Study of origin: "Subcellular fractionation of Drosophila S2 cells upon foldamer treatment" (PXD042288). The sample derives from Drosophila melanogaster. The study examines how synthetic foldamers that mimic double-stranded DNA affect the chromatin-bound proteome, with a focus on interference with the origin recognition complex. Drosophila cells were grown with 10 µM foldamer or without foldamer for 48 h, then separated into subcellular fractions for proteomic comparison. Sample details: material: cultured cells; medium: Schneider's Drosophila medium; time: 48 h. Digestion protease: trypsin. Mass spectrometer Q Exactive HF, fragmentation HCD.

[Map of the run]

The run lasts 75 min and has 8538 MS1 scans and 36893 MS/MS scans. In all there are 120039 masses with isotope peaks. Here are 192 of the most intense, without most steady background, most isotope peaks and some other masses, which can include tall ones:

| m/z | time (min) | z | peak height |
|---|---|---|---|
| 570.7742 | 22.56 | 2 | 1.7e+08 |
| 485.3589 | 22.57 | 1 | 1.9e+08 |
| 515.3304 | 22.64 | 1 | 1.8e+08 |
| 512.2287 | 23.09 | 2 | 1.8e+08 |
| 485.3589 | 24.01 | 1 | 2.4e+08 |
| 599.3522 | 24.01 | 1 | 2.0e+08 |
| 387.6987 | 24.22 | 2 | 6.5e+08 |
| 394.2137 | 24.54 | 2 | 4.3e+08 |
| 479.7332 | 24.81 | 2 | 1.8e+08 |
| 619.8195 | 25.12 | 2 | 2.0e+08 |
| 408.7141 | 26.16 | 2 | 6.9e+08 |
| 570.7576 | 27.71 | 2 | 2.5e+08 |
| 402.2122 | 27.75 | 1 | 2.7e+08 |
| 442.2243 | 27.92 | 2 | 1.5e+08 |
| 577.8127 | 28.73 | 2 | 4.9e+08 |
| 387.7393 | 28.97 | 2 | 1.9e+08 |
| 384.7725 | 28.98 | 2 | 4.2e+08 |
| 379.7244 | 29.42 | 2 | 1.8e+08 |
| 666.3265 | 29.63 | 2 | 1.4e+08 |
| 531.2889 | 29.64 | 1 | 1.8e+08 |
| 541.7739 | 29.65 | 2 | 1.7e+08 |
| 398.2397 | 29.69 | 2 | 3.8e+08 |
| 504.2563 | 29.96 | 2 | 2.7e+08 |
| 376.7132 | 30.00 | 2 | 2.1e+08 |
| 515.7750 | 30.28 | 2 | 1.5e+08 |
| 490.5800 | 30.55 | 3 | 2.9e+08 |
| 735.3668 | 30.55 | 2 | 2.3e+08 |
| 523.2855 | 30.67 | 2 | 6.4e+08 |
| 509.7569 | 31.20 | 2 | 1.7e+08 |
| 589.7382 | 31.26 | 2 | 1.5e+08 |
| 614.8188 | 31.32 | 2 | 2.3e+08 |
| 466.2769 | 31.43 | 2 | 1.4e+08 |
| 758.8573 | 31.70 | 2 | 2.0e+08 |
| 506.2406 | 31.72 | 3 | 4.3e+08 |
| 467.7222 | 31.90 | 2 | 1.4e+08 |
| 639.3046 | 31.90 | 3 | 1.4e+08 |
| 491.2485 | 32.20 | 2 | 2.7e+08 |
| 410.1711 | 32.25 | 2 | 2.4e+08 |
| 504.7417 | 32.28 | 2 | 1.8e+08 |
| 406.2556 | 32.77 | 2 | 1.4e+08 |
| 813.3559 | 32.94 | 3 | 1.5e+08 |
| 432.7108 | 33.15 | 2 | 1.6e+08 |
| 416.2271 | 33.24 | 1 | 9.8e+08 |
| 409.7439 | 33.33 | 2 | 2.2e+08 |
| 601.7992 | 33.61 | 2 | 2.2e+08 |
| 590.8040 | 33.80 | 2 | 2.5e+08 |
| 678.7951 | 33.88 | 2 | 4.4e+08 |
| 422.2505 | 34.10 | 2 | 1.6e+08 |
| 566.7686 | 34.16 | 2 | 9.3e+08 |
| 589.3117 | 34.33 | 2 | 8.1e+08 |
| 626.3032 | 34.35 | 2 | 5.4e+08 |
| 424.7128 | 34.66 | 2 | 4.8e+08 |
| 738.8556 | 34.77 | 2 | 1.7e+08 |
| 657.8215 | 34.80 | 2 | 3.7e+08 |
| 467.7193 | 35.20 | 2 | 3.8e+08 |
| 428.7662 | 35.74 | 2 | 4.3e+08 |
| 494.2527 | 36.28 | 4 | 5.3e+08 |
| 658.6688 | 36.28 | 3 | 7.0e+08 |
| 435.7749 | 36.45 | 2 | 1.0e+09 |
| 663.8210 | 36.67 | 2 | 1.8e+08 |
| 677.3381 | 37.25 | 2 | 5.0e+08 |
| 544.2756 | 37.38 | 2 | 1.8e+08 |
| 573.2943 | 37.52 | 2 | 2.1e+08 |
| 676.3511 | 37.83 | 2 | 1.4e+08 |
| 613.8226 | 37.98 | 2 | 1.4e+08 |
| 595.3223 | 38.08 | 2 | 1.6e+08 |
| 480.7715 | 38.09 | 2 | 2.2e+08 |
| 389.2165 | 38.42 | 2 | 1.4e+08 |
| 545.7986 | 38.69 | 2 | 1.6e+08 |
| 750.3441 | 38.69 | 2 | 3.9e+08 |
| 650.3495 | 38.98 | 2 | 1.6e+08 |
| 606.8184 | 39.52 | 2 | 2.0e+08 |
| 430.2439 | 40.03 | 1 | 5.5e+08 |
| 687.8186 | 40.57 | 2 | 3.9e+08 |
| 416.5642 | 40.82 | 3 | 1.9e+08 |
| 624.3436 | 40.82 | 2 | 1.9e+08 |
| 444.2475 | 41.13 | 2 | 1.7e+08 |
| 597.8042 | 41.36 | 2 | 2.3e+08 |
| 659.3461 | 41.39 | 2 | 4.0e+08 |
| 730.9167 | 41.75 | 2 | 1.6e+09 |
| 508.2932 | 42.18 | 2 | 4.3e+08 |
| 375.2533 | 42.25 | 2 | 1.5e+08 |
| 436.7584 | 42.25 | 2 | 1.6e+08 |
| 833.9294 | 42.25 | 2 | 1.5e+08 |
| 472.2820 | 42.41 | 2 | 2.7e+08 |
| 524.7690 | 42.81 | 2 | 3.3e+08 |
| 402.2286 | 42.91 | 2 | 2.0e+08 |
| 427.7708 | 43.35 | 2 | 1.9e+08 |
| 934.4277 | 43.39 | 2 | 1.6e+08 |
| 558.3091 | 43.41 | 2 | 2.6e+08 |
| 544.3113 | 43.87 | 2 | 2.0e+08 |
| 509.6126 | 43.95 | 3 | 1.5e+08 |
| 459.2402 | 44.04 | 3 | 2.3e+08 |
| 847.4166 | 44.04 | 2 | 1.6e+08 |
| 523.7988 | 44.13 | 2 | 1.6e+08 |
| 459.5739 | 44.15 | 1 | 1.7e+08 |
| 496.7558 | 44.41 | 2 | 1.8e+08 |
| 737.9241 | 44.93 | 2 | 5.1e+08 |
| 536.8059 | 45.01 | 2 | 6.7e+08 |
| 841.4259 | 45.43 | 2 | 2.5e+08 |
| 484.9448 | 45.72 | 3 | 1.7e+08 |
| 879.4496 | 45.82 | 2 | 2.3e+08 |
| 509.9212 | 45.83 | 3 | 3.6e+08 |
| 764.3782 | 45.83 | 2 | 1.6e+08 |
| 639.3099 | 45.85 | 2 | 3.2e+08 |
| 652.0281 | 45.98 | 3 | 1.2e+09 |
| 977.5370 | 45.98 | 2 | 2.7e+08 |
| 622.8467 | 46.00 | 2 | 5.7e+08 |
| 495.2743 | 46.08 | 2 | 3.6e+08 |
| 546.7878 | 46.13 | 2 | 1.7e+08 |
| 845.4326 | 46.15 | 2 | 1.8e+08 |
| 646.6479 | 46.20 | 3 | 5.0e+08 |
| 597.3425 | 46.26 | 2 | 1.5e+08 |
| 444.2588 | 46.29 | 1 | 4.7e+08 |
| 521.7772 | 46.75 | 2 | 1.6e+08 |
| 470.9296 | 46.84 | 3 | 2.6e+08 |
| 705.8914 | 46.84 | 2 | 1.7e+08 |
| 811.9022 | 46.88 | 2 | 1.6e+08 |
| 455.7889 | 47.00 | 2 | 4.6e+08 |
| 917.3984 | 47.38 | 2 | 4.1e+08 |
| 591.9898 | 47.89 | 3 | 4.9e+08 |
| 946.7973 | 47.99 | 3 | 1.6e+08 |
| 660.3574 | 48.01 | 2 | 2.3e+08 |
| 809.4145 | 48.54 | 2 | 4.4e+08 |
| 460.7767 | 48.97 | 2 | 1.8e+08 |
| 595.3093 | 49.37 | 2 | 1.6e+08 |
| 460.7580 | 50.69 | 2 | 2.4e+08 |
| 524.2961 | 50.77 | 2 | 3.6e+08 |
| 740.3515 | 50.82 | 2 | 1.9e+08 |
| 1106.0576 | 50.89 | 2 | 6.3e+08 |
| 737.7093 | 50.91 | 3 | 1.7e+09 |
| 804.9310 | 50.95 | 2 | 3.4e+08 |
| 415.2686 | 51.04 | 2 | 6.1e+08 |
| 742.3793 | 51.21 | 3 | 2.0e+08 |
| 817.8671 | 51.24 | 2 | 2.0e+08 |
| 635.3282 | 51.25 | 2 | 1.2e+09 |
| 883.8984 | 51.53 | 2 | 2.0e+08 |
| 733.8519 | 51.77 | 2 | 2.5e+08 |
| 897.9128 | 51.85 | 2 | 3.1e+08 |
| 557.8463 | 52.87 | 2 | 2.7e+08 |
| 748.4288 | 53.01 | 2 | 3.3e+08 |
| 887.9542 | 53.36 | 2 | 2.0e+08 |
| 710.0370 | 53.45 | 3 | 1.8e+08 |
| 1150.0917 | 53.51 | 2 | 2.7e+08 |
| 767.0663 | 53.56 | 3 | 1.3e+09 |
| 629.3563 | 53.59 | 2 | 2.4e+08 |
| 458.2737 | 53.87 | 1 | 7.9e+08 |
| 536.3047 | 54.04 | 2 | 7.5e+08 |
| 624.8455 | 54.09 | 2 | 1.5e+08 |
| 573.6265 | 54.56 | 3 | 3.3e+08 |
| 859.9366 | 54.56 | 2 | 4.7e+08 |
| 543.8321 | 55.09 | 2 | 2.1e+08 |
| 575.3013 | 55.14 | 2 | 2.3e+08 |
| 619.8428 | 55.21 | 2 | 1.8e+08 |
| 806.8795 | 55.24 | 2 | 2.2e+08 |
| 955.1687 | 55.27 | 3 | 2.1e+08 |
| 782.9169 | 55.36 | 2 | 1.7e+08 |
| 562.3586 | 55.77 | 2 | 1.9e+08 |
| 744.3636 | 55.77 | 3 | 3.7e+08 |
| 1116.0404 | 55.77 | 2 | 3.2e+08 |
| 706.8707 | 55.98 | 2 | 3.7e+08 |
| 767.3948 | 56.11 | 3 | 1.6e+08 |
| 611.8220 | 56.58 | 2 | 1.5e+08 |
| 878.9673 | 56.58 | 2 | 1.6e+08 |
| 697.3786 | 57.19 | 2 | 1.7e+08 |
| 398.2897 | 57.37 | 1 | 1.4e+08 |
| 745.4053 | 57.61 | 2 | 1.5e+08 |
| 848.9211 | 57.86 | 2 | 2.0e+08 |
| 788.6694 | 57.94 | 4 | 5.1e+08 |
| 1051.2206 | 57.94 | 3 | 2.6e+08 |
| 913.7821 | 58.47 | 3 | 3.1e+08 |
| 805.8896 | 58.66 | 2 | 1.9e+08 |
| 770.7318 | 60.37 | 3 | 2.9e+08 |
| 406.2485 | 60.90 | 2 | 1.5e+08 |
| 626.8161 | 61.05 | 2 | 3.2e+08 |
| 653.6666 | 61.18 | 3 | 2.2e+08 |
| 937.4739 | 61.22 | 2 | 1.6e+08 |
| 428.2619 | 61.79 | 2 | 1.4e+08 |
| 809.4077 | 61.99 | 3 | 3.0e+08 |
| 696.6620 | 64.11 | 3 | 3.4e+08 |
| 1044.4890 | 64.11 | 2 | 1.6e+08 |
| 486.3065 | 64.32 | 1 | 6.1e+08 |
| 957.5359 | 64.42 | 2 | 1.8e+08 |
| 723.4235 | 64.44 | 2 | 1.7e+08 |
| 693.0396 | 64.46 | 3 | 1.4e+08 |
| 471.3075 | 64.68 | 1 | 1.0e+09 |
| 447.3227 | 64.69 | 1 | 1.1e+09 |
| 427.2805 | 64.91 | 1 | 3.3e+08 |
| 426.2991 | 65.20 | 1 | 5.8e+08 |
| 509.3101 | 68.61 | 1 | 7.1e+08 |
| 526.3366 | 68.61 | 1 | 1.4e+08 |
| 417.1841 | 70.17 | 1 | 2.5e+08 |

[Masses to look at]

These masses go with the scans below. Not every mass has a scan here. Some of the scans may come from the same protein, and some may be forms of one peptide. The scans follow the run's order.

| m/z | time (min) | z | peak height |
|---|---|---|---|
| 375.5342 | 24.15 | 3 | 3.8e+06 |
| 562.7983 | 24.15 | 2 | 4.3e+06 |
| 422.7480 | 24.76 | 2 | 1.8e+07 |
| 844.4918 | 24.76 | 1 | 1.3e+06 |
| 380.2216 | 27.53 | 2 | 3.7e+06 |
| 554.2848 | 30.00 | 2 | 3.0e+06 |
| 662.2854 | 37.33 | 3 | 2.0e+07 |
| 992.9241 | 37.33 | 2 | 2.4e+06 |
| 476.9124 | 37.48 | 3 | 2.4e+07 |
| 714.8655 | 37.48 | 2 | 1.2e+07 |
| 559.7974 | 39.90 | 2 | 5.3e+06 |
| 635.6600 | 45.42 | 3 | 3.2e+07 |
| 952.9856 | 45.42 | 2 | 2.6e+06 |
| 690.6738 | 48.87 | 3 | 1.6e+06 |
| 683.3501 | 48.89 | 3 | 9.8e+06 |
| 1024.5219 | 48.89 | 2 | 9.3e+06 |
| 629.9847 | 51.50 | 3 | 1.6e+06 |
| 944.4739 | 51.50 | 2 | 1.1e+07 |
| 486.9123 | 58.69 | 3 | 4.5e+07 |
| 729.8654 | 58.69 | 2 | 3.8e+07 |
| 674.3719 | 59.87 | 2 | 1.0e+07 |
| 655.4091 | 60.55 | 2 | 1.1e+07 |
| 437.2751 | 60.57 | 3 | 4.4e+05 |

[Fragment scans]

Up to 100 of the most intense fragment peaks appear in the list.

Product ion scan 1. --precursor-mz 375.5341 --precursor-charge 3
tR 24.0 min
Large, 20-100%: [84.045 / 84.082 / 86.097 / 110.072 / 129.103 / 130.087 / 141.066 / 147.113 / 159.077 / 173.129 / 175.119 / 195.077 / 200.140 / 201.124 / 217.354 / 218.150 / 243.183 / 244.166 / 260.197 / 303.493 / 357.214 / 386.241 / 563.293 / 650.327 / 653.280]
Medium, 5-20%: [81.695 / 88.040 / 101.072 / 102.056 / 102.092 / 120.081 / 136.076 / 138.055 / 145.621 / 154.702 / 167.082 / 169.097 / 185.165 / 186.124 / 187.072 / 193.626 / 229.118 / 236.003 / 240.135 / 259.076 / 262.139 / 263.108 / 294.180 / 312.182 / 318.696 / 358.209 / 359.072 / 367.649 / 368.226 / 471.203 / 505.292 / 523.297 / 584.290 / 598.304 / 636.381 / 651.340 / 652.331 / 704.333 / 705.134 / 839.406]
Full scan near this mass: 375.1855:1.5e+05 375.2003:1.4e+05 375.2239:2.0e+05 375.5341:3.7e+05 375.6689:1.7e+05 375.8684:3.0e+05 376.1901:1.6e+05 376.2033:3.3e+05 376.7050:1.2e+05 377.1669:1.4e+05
Peak labels:
immonium Q-NH3: 84.05
immonium K-NH3: 84.08
immonium L/I: 86.10
a1: 101.07
immonium H: 110.07
y1-H2O: 129.10
y1-NH3: 130.09
y1: 147.11
y4^2+: 193.63
y2-H2O: 200.14
y2-NH3: 201.12
y2: 218.15
int. PAA: 240.14
b2-NH3: 259.08
y6^2+: 318.70
y7^2+: 368.23
y4: 386.24
b4-H2O: 471.20
y5: 523.30
b5-H2O: 584.29
y6: 636.38
Matches: {"QM(+15.99)NVLHPAAK": "secure"}
From: T-complex protein 1 subunit delta (CCT4, Q9VK69)

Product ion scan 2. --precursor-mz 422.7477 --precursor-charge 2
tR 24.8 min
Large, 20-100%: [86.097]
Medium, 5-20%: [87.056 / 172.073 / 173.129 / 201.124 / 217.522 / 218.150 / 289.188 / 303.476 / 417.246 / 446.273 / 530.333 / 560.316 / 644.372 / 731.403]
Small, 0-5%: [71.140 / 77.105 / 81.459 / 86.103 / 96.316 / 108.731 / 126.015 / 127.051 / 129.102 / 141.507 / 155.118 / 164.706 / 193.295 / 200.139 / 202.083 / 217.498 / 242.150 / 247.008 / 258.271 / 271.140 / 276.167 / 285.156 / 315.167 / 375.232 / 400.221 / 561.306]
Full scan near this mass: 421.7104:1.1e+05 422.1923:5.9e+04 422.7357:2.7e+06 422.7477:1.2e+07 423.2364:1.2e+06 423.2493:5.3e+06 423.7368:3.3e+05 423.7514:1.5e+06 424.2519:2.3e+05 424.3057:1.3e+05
Peak labels:
immonium L/I: 86.10
immonium N: 87.06
y1-H2O: 129.10
a2: 173.13
y2-H2O: 200.14
b2: 201.12
int. SN: 202.08
y2: 218.15
int. IQ: 242.15
int. QAA: 271.14
y3: 289.19
b3: 315.17
y4-NH3: 400.22
y4: 417.25
y5: 530.33
y6: 644.37
y7: 731.40
Matches: {"LSNIQAAK": "secure"}
From: T-complex protein 1 subunit delta (CCT4, Q9VK69)

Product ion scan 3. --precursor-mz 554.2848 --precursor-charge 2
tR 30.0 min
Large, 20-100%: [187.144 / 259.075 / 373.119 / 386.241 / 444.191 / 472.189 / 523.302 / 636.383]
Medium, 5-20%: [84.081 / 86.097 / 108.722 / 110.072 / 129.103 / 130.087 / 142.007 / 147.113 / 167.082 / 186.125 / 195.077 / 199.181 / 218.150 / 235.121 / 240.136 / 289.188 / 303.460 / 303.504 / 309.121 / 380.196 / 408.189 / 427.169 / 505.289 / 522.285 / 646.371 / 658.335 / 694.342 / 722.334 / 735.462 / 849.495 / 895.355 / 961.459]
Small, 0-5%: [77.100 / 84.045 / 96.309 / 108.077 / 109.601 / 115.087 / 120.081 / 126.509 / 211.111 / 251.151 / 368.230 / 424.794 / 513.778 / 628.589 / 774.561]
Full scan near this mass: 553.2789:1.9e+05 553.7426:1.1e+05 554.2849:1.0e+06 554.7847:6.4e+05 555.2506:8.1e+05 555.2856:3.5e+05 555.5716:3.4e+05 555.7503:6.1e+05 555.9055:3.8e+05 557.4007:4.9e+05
Against scan 1, this peptide measures about 17.03 Da lighter. Shared peaks include that scan's y1, y2, y4, y5, y6 and y7^2+.
Peak labels:
a1: 84.05
immonium K-NH3: 84.08
immonium L/I: 86.10
immonium H: 110.07
y1-H2O: 129.10
y1-NH3: 130.09
y1: 147.11
b2-CH4SO: 195.08
y2: 218.15
int. HP: 235.12
int. PAA: 240.14
int. LH: 251.15
b2: 259.08
y3: 289.19
b3-CH4SO: 309.12
y7^2+: 368.23
b3: 373.12
y4: 386.24
b4-CH4SO: 408.19
a4: 444.19
b4: 472.19
p-CH4SO^2+: 522.29
y5: 523.30
y6: 636.38
b6-CH4SO: 658.34
b6: 722.33
y8: 849.50
b9: 961.46
Matches: {"(-17.03)-QM(+15.99)NVLHPAAK": "secure"}
From: T-complex protein 1 subunit delta (CCT4, Q9VK69)

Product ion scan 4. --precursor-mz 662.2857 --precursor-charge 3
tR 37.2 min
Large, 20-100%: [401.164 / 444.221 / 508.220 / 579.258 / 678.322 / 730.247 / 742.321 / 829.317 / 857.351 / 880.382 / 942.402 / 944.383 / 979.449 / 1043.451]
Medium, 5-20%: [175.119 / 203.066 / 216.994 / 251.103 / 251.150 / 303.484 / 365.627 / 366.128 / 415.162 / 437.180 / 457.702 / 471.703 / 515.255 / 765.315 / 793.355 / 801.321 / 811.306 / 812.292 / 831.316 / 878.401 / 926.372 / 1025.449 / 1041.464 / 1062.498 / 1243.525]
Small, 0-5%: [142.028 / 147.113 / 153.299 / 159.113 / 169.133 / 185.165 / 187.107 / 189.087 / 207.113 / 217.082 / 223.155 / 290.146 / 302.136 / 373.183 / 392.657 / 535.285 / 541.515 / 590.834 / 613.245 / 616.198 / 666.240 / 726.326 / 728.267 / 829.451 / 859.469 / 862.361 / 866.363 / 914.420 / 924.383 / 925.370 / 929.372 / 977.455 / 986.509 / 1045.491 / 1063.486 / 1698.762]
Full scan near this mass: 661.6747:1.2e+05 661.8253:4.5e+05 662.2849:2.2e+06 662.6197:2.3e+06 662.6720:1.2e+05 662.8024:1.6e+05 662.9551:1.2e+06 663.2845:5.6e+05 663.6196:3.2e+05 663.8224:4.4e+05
Peak labels:
int. VS-CO: 159.11
y1: 175.12
int. VS: 187.11
a2: 189.09
int. SD: 203.07
b2: 217.08
y2: 290.15
int. VSD: 302.14
b6^2+: 365.63
int. SDY: 366.13
y3-CH4SO: 373.18
b7^2+: 415.16
y3: 437.18
y4-CH4SO: 444.22
b8^2+: 471.70
y4: 508.22
y5-CH4SO: 515.26
y5: 579.26
b5: 616.20
y6-CH4SO: 678.32
b6: 730.25
y6: 742.32
b7-CH4SO: 765.32
y7-CH4SO: 793.36
a7: 801.32
b7-H2O: 811.31
b7-NH3: 812.29
b7: 829.32
y7: 857.35
b8-CH4SO: 878.40
y8-CH4SO: 880.38
b8-H2O: 924.38
b8-NH3: 925.37
y8-H2O: 926.37
b8: 942.40
y8: 944.38
y9-CH4SO: 979.45
y9-H2O: 1025.45
b9: 1041.46
y9: 1043.45
b11: 1243.53
Matches: {"TDM(+15.99)DHNVIVSDYAAM(+15.99)DR": "secure"}
From: T-complex protein 1 subunit delta (CCT4, Q9VK69)

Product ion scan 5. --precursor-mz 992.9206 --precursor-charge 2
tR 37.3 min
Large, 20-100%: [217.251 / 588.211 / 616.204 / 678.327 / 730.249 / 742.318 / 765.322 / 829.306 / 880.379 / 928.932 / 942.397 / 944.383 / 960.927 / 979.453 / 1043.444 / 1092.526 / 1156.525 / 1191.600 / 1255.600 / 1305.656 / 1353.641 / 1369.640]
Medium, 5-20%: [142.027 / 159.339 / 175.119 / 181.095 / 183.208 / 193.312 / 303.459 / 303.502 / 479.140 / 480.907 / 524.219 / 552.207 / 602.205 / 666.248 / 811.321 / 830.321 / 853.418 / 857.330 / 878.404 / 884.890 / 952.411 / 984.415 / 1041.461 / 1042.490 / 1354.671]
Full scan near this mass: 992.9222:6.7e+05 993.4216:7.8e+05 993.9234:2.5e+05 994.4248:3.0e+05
Same neutral mass as scan 4, in a different charge state and at about the same time. Recurring here: scan 4's b6, b7, b8, b9, y1, y6, y8 and y9.
Peak labels:
y1: 175.12
b4: 479.14
b5-CH4SO: 552.21
a5: 588.21
b5: 616.20
b6-CH4SO: 666.25
b6: 730.25
y6: 742.32
b7: 829.31
y7: 857.33
b8-CH4SO: 878.40
y8-CH4SO: 880.38
y15^2+: 884.89
b8: 942.40
y8: 944.38
p-CH4SO^2+: 960.93
y9-CH4SO: 979.45
p-NH3^2+: 984.42
b9: 1041.46
y9: 1043.44
y10-CH4SO: 1092.53
y10: 1156.53
y11-CH4SO: 1191.60
y11: 1255.60
y12: 1369.64
Matches: {"TDM(+15.99)DHNVIVSDYAAM(+15.99)DR": "secure"}
From: T-complex protein 1 subunit delta (CCT4, Q9VK69)

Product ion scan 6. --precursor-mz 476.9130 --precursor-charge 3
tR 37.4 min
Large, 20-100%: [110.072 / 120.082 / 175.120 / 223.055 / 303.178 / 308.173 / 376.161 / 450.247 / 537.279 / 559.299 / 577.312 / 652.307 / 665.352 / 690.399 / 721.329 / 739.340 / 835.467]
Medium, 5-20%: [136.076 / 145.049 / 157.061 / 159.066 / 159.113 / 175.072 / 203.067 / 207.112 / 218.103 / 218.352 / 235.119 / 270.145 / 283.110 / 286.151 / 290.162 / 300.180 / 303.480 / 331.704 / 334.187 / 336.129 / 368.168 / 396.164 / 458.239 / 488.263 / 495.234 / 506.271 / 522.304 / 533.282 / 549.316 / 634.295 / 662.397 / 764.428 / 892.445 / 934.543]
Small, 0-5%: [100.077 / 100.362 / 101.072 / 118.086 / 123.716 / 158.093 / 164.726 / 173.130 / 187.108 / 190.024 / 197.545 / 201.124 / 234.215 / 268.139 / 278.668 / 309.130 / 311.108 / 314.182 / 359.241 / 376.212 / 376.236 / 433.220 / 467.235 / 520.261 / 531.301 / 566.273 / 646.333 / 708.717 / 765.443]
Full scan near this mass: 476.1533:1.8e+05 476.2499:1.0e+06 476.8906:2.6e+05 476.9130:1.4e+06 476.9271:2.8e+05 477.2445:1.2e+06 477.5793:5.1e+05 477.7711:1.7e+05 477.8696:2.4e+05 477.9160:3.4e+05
Peak labels:
immonium Q: 101.07
immonium H: 110.07
immonium F: 120.08
y1-NH3: 158.09
int. IS-CO: 173.13
int. SD-CO: 175.07
y1: 175.12
int. IS: 201.12
int. SD: 203.07
int. HP: 235.12
int. PTA: 270.15
y2-NH3: 286.15
b3-H2O: 290.16
y2: 303.18
b3: 308.17
y3-NH3: 433.22
y3: 450.25
b5-H2O: 488.26
b5: 506.27
y4: 537.28
a6: 549.32
b6-H2O: 559.30
b6: 577.31
y5-H2O: 634.30
y5: 652.31
a7: 662.40
b7: 690.40
y6-H2O: 721.33
y6: 739.34
Matches: {"GLHPTAISDSFQR": "secure"}
From: T-complex protein 1 subunit delta (CCT4, Q9VK69)

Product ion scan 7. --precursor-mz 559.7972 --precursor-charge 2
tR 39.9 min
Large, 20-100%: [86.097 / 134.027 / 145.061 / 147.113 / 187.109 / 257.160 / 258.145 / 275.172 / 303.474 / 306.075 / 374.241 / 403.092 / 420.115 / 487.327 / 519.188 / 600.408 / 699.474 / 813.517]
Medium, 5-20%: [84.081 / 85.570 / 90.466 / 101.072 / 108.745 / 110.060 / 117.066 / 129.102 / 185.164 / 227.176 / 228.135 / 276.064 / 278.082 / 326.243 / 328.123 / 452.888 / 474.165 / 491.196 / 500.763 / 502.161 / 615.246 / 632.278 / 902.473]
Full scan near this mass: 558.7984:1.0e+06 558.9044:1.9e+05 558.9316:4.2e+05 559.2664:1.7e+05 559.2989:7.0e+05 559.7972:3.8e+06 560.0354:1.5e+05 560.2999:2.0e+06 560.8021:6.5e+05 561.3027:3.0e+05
Peak labels:
immonium K-NH3: 84.08
immonium L/I: 86.10
immonium Q: 101.07
a2: 117.07
y1-H2O: 129.10
b2: 145.06
y1: 147.11
int. LL: 227.18
int. VQ: 228.14
y2-H2O: 257.16
y2-NH3: 258.15
y2: 275.17
int. C[+58.0055]N: 276.06
a3: 278.08
b3: 306.08
int. VLL: 326.24
y3: 374.24
b4-NH3: 403.09
b4: 420.12
y4: 487.33
b5-NH3: 502.16
b5: 519.19
y5: 600.41
b6-NH3: 615.25
b6: 632.28
y6: 699.47
y7: 813.52
Matches: {"SGC[+58.0055]NVLLVQK": "probable"}
From: T-complex protein 1 subunit delta (CCT4, Q9VK69)

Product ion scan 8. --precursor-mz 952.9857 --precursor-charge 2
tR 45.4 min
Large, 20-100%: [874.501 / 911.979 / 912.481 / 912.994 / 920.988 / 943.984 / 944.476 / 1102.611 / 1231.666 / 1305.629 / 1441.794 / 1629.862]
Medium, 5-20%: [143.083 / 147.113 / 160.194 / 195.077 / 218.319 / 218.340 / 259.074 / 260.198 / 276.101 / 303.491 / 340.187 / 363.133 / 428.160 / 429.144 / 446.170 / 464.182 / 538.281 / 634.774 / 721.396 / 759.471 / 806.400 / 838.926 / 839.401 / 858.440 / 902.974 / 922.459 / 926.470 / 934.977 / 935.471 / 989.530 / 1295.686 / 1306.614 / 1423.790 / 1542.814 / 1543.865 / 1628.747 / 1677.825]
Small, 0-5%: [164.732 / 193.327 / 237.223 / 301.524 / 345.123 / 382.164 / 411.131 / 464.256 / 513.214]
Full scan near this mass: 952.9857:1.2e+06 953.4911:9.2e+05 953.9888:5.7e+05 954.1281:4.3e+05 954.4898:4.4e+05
Peak labels:
y1: 147.11
b2-NH3: 259.07
y2: 260.20
b2: 276.10
int. PIE: 340.19
b3-H2O: 345.12
b3: 363.13
b4-H2O: 446.17
b4: 464.18
y12^2+: 721.40
y6: 759.47
y7: 874.50
p-CH4SO^2+: 920.99
p-H2O^2+: 943.98
p-NH3^2+: 944.48
y8: 989.53
y9: 1102.61
y10: 1231.67
y12-H2O: 1423.79
y12: 1441.79
b14-NH3: 1628.75
y14: 1629.86
Matches: {"QM(+15.99)STPIELDDRETLIK": "secure"}
From: T-complex protein 1 subunit delta (CCT4, Q9VK69)

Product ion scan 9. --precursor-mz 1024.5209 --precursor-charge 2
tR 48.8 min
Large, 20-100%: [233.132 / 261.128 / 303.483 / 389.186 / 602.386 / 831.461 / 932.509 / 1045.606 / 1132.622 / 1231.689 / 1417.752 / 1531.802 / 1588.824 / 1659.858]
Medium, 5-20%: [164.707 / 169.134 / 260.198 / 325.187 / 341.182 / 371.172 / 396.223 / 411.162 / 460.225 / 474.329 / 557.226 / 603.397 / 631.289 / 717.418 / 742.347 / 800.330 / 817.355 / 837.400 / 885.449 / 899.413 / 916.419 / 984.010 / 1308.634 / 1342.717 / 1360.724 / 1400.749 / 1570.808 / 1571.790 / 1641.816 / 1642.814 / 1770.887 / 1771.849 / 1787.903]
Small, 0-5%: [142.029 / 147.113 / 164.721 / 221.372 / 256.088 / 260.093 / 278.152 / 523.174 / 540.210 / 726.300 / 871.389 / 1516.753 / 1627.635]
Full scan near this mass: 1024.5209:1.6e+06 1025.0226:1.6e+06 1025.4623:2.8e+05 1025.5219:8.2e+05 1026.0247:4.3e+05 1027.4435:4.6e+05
Peak labels:
y1: 147.11
a2: 233.13
y2: 260.20
b2: 261.13
b3-CH4SO: 325.19
b3-H2O: 371.17
b3: 389.19
b4-CH4SO: 396.22
b4: 460.23
y4: 474.33
y6: 602.39
b6: 631.29
y7: 717.42
b8-NH3: 800.33
b8: 817.36
y8: 831.46
y18-H2O^2+: 885.45
b9: 916.42
y9: 932.51
y11: 1132.62
y12: 1231.69
y13-H2O: 1342.72
y13: 1360.72
y14: 1417.75
y15: 1531.80
y16-H2O: 1570.81
y16-NH3: 1571.79
y16: 1588.82
y17-NH3: 1642.81
y17: 1659.86
y18-NH3: 1770.89
y18: 1787.90
Matches: {"M(+15.99)IQAGNGEVSITNDGATILK": "secure"}
From: T-complex protein 1 subunit delta (CCT4, Q9VK69)

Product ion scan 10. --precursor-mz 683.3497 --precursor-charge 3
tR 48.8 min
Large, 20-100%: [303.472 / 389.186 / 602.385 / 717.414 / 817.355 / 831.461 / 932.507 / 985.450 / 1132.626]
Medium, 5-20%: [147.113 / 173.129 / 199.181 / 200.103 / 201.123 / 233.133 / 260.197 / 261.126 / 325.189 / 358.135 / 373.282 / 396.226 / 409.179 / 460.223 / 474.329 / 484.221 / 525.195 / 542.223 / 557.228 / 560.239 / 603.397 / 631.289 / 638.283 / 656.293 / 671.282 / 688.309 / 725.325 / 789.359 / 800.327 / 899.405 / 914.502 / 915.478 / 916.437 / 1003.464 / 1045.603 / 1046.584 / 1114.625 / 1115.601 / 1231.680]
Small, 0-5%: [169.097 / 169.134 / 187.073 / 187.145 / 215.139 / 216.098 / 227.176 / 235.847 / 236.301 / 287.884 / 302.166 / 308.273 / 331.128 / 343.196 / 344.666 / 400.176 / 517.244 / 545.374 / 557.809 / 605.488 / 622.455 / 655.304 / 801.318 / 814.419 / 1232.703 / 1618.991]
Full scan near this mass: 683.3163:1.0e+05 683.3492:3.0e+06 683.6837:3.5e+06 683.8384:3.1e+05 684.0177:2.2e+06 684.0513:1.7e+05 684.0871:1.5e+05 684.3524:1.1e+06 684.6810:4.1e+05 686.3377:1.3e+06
Same neutral mass as scan 9, at another charge and at about the same time. The peaks in common include scan 9's y2, y4, y6, y7, y8, y9, y11 and y12.
Peak labels:
y1: 147.11
int. SI-CO: 173.13
int. GE: 187.07
y3^2+: 187.15
int. IL-CO: 199.18
int. QA: 200.10
int. SI: 201.12
int. IT: 215.14
int. TN: 216.10
int. IL: 227.18
a2: 233.13
y2: 260.20
b2: 261.13
b3-CH4SO: 325.19
int. TND: 331.13
int. GATI: 343.20
int. GNGE: 358.14
y3: 373.28
b3: 389.19
b4-CH4SO: 396.23
b4: 460.22
y4: 474.33
b5: 517.24
y5: 545.37
y11-H2O^2+: 557.81
y6: 602.39
b6: 631.29
b7-NH3: 671.28
b7: 688.31
y7: 717.41
a8: 789.36
b8-NH3: 800.33
b8: 817.36
y8: 831.46
b9-NH3: 899.41
y9-H2O: 914.50
y9-NH3: 915.48
y9: 932.51
b10-H2O: 985.45
b10: 1003.46
y10: 1045.60
y11-H2O: 1114.63
y11-NH3: 1115.60
y11: 1132.63
y12: 1231.68
Matches: {"M(+15.99)IQAGNGEVSITNDGATILK": "secure"}
From: T-complex protein 1 subunit delta (CCT4, Q9VK69)

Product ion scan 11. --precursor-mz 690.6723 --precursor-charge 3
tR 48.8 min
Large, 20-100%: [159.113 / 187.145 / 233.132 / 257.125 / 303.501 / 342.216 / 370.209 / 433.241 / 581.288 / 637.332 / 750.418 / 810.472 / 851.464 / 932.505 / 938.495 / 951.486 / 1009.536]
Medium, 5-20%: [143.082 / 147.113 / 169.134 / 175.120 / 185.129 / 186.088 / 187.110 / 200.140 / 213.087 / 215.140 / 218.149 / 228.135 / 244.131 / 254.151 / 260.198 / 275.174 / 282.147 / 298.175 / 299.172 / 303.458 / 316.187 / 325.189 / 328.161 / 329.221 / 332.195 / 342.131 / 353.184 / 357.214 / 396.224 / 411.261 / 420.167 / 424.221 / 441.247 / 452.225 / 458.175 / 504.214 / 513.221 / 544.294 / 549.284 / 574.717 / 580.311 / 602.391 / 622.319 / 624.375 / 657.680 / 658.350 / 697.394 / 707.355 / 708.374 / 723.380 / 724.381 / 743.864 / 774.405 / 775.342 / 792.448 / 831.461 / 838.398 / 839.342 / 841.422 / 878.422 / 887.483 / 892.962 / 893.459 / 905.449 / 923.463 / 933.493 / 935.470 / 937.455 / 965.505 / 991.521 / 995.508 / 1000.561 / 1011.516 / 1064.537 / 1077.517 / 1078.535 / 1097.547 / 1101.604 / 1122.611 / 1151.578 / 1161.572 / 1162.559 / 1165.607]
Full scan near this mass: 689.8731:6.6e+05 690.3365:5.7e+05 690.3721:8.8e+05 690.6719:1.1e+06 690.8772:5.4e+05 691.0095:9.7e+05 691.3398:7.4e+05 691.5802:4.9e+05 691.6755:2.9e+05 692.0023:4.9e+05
Peak labels:
y1: 147.11
y3^2+: 187.15
a2: 233.13
y2: 260.20
b3-CH4SO: 325.19
b4-CH4SO: 396.22
y6: 602.39
b8-CH4SO: 775.34
y8: 831.46
b8: 839.34
y17^2+: 841.42
y18^2+: 905.45
y9: 932.51
Matches: {"M(+15.99)IQAGNGEVSITNDGATILK, carrying a sodium ion in place of a proton (+21.982 Da) at an undetermined site": "uncertain"}
From: T-complex protein 1 subunit delta (CCT4, Q9VK69), if the peptide is right

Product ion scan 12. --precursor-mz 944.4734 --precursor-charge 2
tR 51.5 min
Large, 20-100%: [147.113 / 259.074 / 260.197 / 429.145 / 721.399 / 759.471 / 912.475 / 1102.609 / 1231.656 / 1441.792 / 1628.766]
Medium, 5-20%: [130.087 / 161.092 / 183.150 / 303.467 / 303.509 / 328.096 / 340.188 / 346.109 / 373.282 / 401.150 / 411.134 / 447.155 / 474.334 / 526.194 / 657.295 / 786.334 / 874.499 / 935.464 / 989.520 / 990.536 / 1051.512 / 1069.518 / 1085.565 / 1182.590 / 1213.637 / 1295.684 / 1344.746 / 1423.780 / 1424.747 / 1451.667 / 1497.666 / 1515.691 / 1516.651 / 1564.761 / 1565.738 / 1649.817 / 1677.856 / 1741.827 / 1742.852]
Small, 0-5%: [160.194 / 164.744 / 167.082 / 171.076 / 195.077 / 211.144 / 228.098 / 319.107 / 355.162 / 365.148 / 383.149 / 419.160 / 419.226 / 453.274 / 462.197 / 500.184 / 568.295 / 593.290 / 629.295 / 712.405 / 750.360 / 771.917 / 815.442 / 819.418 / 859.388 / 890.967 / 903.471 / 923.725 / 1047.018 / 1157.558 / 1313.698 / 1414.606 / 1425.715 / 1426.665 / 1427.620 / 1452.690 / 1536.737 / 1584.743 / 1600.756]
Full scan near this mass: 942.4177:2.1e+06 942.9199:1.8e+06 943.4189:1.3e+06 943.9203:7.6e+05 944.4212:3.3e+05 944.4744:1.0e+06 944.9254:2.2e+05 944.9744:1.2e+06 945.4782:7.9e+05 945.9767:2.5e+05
Compared with scan 8, the neutral mass is about 17.02 Da lighter. Shared peaks include that scan's y2, y6, y7, y8, y9, y10, y12 and y12^2+. Moved by the same mass: scan 8's b2 to 259.07, b3 to 346.11, b4 to 447.16.
Peak labels:
y1-NH3: 130.09
y1: 147.11
int. PI-CO: 183.15
b2-CH4SO: 195.08
int. PI: 211.14
b2: 259.07
y2: 260.20
b3-H2O: 328.10
int. PIE: 340.19
b3: 346.11
y3: 373.28
a4: 419.16
b4-H2O: 429.15
b4: 447.16
int. PIEL: 453.27
y4: 474.33
b5-H2O: 526.19
int. PIELD: 568.30
b6-CH4SO: 593.29
a6: 629.30
b6: 657.30
y12-H2O^2+: 712.41
y12^2+: 721.40
y6: 759.47
y13^2+: 771.92
b7: 786.33
y14^2+: 815.44
y7: 874.50
p-CH4SO^2+: 912.48
p-H2O^2+: 935.46
y8: 989.52
y9-NH3: 1085.57
y9: 1102.61
y10-H2O: 1213.64
y10: 1231.66
y11: 1344.75
b12: 1414.61
y12-H2O: 1423.78
y12-NH3: 1424.75
y12: 1441.79
b13-CH4SO: 1451.67
b13-H2O: 1497.67
b13: 1515.69
b14-CH4SO: 1564.76
a14: 1600.76
b14: 1628.77
b15: 1741.83
Matches: {"(-17.03)-QM(+15.99)STPIELDDRETLIK": "secure"}
From: T-complex protein 1 subunit delta (CCT4, Q9VK69)

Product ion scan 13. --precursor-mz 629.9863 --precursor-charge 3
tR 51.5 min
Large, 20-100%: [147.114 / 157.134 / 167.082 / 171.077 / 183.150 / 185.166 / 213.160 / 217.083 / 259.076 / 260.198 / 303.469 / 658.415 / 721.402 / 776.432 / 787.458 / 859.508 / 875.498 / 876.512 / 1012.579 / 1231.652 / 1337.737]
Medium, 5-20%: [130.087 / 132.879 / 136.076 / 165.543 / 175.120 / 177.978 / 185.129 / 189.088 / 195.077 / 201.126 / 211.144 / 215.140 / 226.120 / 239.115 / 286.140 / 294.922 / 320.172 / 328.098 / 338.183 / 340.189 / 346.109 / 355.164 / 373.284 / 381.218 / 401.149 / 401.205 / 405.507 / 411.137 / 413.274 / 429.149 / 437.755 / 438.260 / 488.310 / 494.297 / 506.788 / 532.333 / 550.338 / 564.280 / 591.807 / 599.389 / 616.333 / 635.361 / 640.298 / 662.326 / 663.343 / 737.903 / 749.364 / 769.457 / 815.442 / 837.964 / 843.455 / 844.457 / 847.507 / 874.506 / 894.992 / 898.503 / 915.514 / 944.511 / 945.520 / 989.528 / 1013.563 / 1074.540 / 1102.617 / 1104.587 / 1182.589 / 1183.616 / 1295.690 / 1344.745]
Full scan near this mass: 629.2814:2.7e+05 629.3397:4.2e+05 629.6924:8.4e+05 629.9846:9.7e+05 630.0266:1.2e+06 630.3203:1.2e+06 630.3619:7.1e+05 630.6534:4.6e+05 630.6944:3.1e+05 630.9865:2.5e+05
Same neutral mass as scan 12, at another charge and at about the same time. Shared peaks include scan 12's y3, y7, y8, y9, y10, y11, y12^2+ and y14^2+.
Peak labels:
y1-NH3: 130.09
y1: 147.11
b2-CH4SO: 195.08
b2: 259.08
y2: 260.20
int. STP: 286.14
b3-H2O: 328.10
int. PIE: 340.19
b3: 346.11
y3: 373.28
b4-H2O: 429.15
y7^2+: 437.76
y10^2+: 616.33
y12^2+: 721.40
y14^2+: 815.44
y7: 874.51
y8: 989.53
y9: 1102.62
y10: 1231.65
y11: 1344.75
Matches: {"(-17.03)-QM(+15.99)STPIELDDRETLIK": "secure"}
From: T-complex protein 1 subunit delta (CCT4, Q9VK69)

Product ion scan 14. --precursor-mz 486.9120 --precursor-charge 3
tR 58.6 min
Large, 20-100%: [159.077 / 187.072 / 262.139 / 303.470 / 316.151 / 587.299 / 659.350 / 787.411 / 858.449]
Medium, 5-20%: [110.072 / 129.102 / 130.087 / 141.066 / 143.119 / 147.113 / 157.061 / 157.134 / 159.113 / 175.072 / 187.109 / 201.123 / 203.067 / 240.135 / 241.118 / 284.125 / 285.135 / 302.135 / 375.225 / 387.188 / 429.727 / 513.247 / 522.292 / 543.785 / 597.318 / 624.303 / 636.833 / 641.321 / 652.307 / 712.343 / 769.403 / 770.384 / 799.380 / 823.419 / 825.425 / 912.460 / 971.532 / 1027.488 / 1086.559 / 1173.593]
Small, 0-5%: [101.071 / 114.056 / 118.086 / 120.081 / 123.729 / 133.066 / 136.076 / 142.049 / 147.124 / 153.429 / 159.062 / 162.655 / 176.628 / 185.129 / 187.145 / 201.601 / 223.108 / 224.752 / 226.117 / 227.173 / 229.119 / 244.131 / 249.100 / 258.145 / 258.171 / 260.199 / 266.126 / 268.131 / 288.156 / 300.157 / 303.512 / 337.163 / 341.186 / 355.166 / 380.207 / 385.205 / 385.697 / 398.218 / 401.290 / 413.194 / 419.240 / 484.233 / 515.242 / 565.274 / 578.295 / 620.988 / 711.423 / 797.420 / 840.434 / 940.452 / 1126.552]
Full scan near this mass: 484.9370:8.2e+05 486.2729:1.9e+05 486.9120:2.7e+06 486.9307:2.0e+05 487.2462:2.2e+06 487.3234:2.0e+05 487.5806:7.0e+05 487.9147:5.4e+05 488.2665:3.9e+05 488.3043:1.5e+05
Peak labels:
immonium Q: 101.07
immonium H: 110.07
immonium F: 120.08
y1-H2O: 129.10
y1-NH3: 130.09
y1: 147.11
int. LA-CO: 157.13
a2: 159.08
int. VS-CO: 159.11
int. SD-CO: 175.07
int. LA: 185.13
b2: 187.07
int. VS: 187.11
int. DL-CO: 201.12
int. SD: 203.07
int. DL: 229.12
y2-H2O: 244.13
a3: 258.15
y2: 262.14
int. QH: 266.13
b3-H2O: 268.13
int. VSD-H2O: 284.13
int. HF: 285.14
int. DLA: 300.16
int. VSD: 302.14
int. SDL: 316.15
int. AQH: 337.16
y3: 375.23
y6-H2O^2+: 385.21
y6-NH3^2+: 385.70
int. SDLA: 387.19
int. HFL: 398.22
int. QHF: 413.19
y7^2+: 429.73
int. AQHF: 484.23
int. HFLD: 513.25
y4: 522.29
y9^2+: 543.79
y10-H2O^2+: 578.30
y10^2+: 587.30
y11^2+: 636.83
y5: 659.35
y6-H2O: 769.40
y6-NH3: 770.38
y6: 787.41
y7-H2O: 840.43
y7: 858.45
y8: 971.53
y9: 1086.56
y10: 1173.59
Matches: {"DAVSDLAQHFLDK": "secure"}
From: T-complex protein 1 subunit delta (CCT4, Q9VK69)

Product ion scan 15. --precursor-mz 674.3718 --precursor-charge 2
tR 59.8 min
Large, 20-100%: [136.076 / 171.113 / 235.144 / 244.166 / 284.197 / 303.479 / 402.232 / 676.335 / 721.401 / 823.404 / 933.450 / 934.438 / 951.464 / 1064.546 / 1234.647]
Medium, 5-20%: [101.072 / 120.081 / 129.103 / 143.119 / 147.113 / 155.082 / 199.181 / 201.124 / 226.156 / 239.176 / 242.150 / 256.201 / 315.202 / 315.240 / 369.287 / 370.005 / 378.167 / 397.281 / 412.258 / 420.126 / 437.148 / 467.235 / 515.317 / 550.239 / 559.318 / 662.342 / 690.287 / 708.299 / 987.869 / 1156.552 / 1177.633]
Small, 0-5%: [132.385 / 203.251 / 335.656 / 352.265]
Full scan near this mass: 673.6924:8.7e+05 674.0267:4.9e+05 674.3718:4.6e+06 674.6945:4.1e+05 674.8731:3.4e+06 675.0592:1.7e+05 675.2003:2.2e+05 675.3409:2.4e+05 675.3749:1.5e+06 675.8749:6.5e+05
Peak labels:
immonium Q: 101.07
immonium F: 120.08
y1-H2O: 129.10
a2: 143.12
y1: 147.11
b2: 171.11
int. IS: 201.12
y2-H2O: 226.16
int. IQ: 242.15
y2: 244.17
a3: 256.20
b3: 284.20
y3: 315.20
a4: 369.29
b4: 397.28
y4: 402.23
int. GLIQ: 412.26
int. QFC[+58.0055]: 437.15
y8-H2O^2+: 467.24
y5: 515.32
y6: 676.34
y7: 823.40
y8-H2O: 933.45
y8-NH3: 934.44
y8: 951.46
y9: 1064.55
y10: 1177.63
y11: 1234.65
Matches: {"IGLIQFC[+58.0055]ISAPK": "probable"}
From: T-complex protein 1 subunit delta (CCT4, Q9VK69)

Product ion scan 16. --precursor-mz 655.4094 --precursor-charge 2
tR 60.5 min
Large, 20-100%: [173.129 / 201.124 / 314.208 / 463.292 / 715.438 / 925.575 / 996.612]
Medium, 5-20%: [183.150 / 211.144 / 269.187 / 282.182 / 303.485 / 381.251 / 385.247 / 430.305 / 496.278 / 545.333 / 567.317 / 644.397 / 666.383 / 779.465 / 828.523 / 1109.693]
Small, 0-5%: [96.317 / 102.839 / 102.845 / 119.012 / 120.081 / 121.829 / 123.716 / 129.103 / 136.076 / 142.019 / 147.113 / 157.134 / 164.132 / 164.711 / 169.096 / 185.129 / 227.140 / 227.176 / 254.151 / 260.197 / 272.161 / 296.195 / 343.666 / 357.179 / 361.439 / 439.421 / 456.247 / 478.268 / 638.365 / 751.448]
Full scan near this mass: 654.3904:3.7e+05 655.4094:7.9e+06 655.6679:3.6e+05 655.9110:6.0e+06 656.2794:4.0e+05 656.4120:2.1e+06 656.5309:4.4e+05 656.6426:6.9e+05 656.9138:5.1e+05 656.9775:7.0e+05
Peak labels:
y1-H2O: 129.10
y1: 147.11
int. LA-CO: 157.13
int. AP: 169.10
a2: 173.13
int. PI-CO: 183.15
int. LA: 185.13
b2: 201.12
int. PI: 211.14
int. LL: 227.18
y2: 260.20
int. LAP: 282.18
b3-H2O: 296.20
b3: 314.21
int. AVDA: 357.18
int. PIAV: 381.25
b4: 385.25
y4: 430.31
y9^2+: 463.29
int. PIAVD: 496.28
y5: 545.33
int. PIAVDA: 567.32
y6: 644.40
y7: 715.44
y8: 828.52
y9: 925.58
y10: 996.61
y11: 1109.69
Matches: {"SLLAPIAVDAVLK": "secure"}
From: T-complex protein 1 subunit delta (CCT4, Q9VK69)

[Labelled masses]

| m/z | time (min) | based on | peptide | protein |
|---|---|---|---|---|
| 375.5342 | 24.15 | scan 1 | QM(+15.99)NVLHPAAK | CCT4 |
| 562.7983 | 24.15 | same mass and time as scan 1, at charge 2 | QM(+15.99)NVLHPAAK | CCT4 |
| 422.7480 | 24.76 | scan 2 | LSNIQAAK | CCT4 |
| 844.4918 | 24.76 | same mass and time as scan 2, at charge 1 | LSNIQAAK | CCT4 |
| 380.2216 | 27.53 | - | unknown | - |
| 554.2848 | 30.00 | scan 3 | (-17.03)-QM(+15.99)NVLHPAAK | CCT4 |
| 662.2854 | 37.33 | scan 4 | TDM(+15.99)DHNVIVSDYAAM(+15.99)DR | CCT4 |
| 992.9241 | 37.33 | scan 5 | TDM(+15.99)DHNVIVSDYAAM(+15.99)DR | CCT4 |
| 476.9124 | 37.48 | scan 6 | GLHPTAISDSFQR | CCT4 |
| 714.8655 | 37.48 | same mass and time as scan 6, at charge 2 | GLHPTAISDSFQR | CCT4 |
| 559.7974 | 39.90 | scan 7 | SGC[+58.0055]NVLLVQK | CCT4 |
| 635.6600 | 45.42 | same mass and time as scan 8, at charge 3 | QM(+15.99)STPIELDDRETLIK | CCT4 |
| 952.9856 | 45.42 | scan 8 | QM(+15.99)STPIELDDRETLIK | CCT4 |
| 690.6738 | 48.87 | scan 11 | M(+15.99)IQAGNGEVSITNDGATILK + a sodium ion in place of a proton (+21.982 Da) (site open) (only a guess) | CCT4, if the peptide is right |
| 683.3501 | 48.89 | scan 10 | M(+15.99)IQAGNGEVSITNDGATILK | CCT4 |
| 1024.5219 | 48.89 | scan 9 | M(+15.99)IQAGNGEVSITNDGATILK | CCT4 |
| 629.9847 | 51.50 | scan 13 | (-17.03)-QM(+15.99)STPIELDDRETLIK | CCT4 |
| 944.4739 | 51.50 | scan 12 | (-17.03)-QM(+15.99)STPIELDDRETLIK | CCT4 |
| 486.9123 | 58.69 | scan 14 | DAVSDLAQHFLDK | CCT4 |
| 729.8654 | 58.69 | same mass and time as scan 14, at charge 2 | DAVSDLAQHFLDK | CCT4 |
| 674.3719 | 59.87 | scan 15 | IGLIQFC[+58.0055]ISAPK | CCT4 |
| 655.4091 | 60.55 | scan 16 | SLLAPIAVDAVLK | CCT4 |
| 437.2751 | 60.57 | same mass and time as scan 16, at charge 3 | SLLAPIAVDAVLK | CCT4 |

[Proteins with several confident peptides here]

- Scans 1, 2, 3, 4, 5, 6, 7, 8, 9, 10, 12, 13, 14, 15 and 16: 10 peptides of T-complex protein 1 subunit delta (CCT4, Q9VK69). These scans cover residues 28-35, 53-82, 120-132, 143-158, 174-186, 240-268, 287-296 and 301-313 of its 533 residues. Scan 11 may belong here too.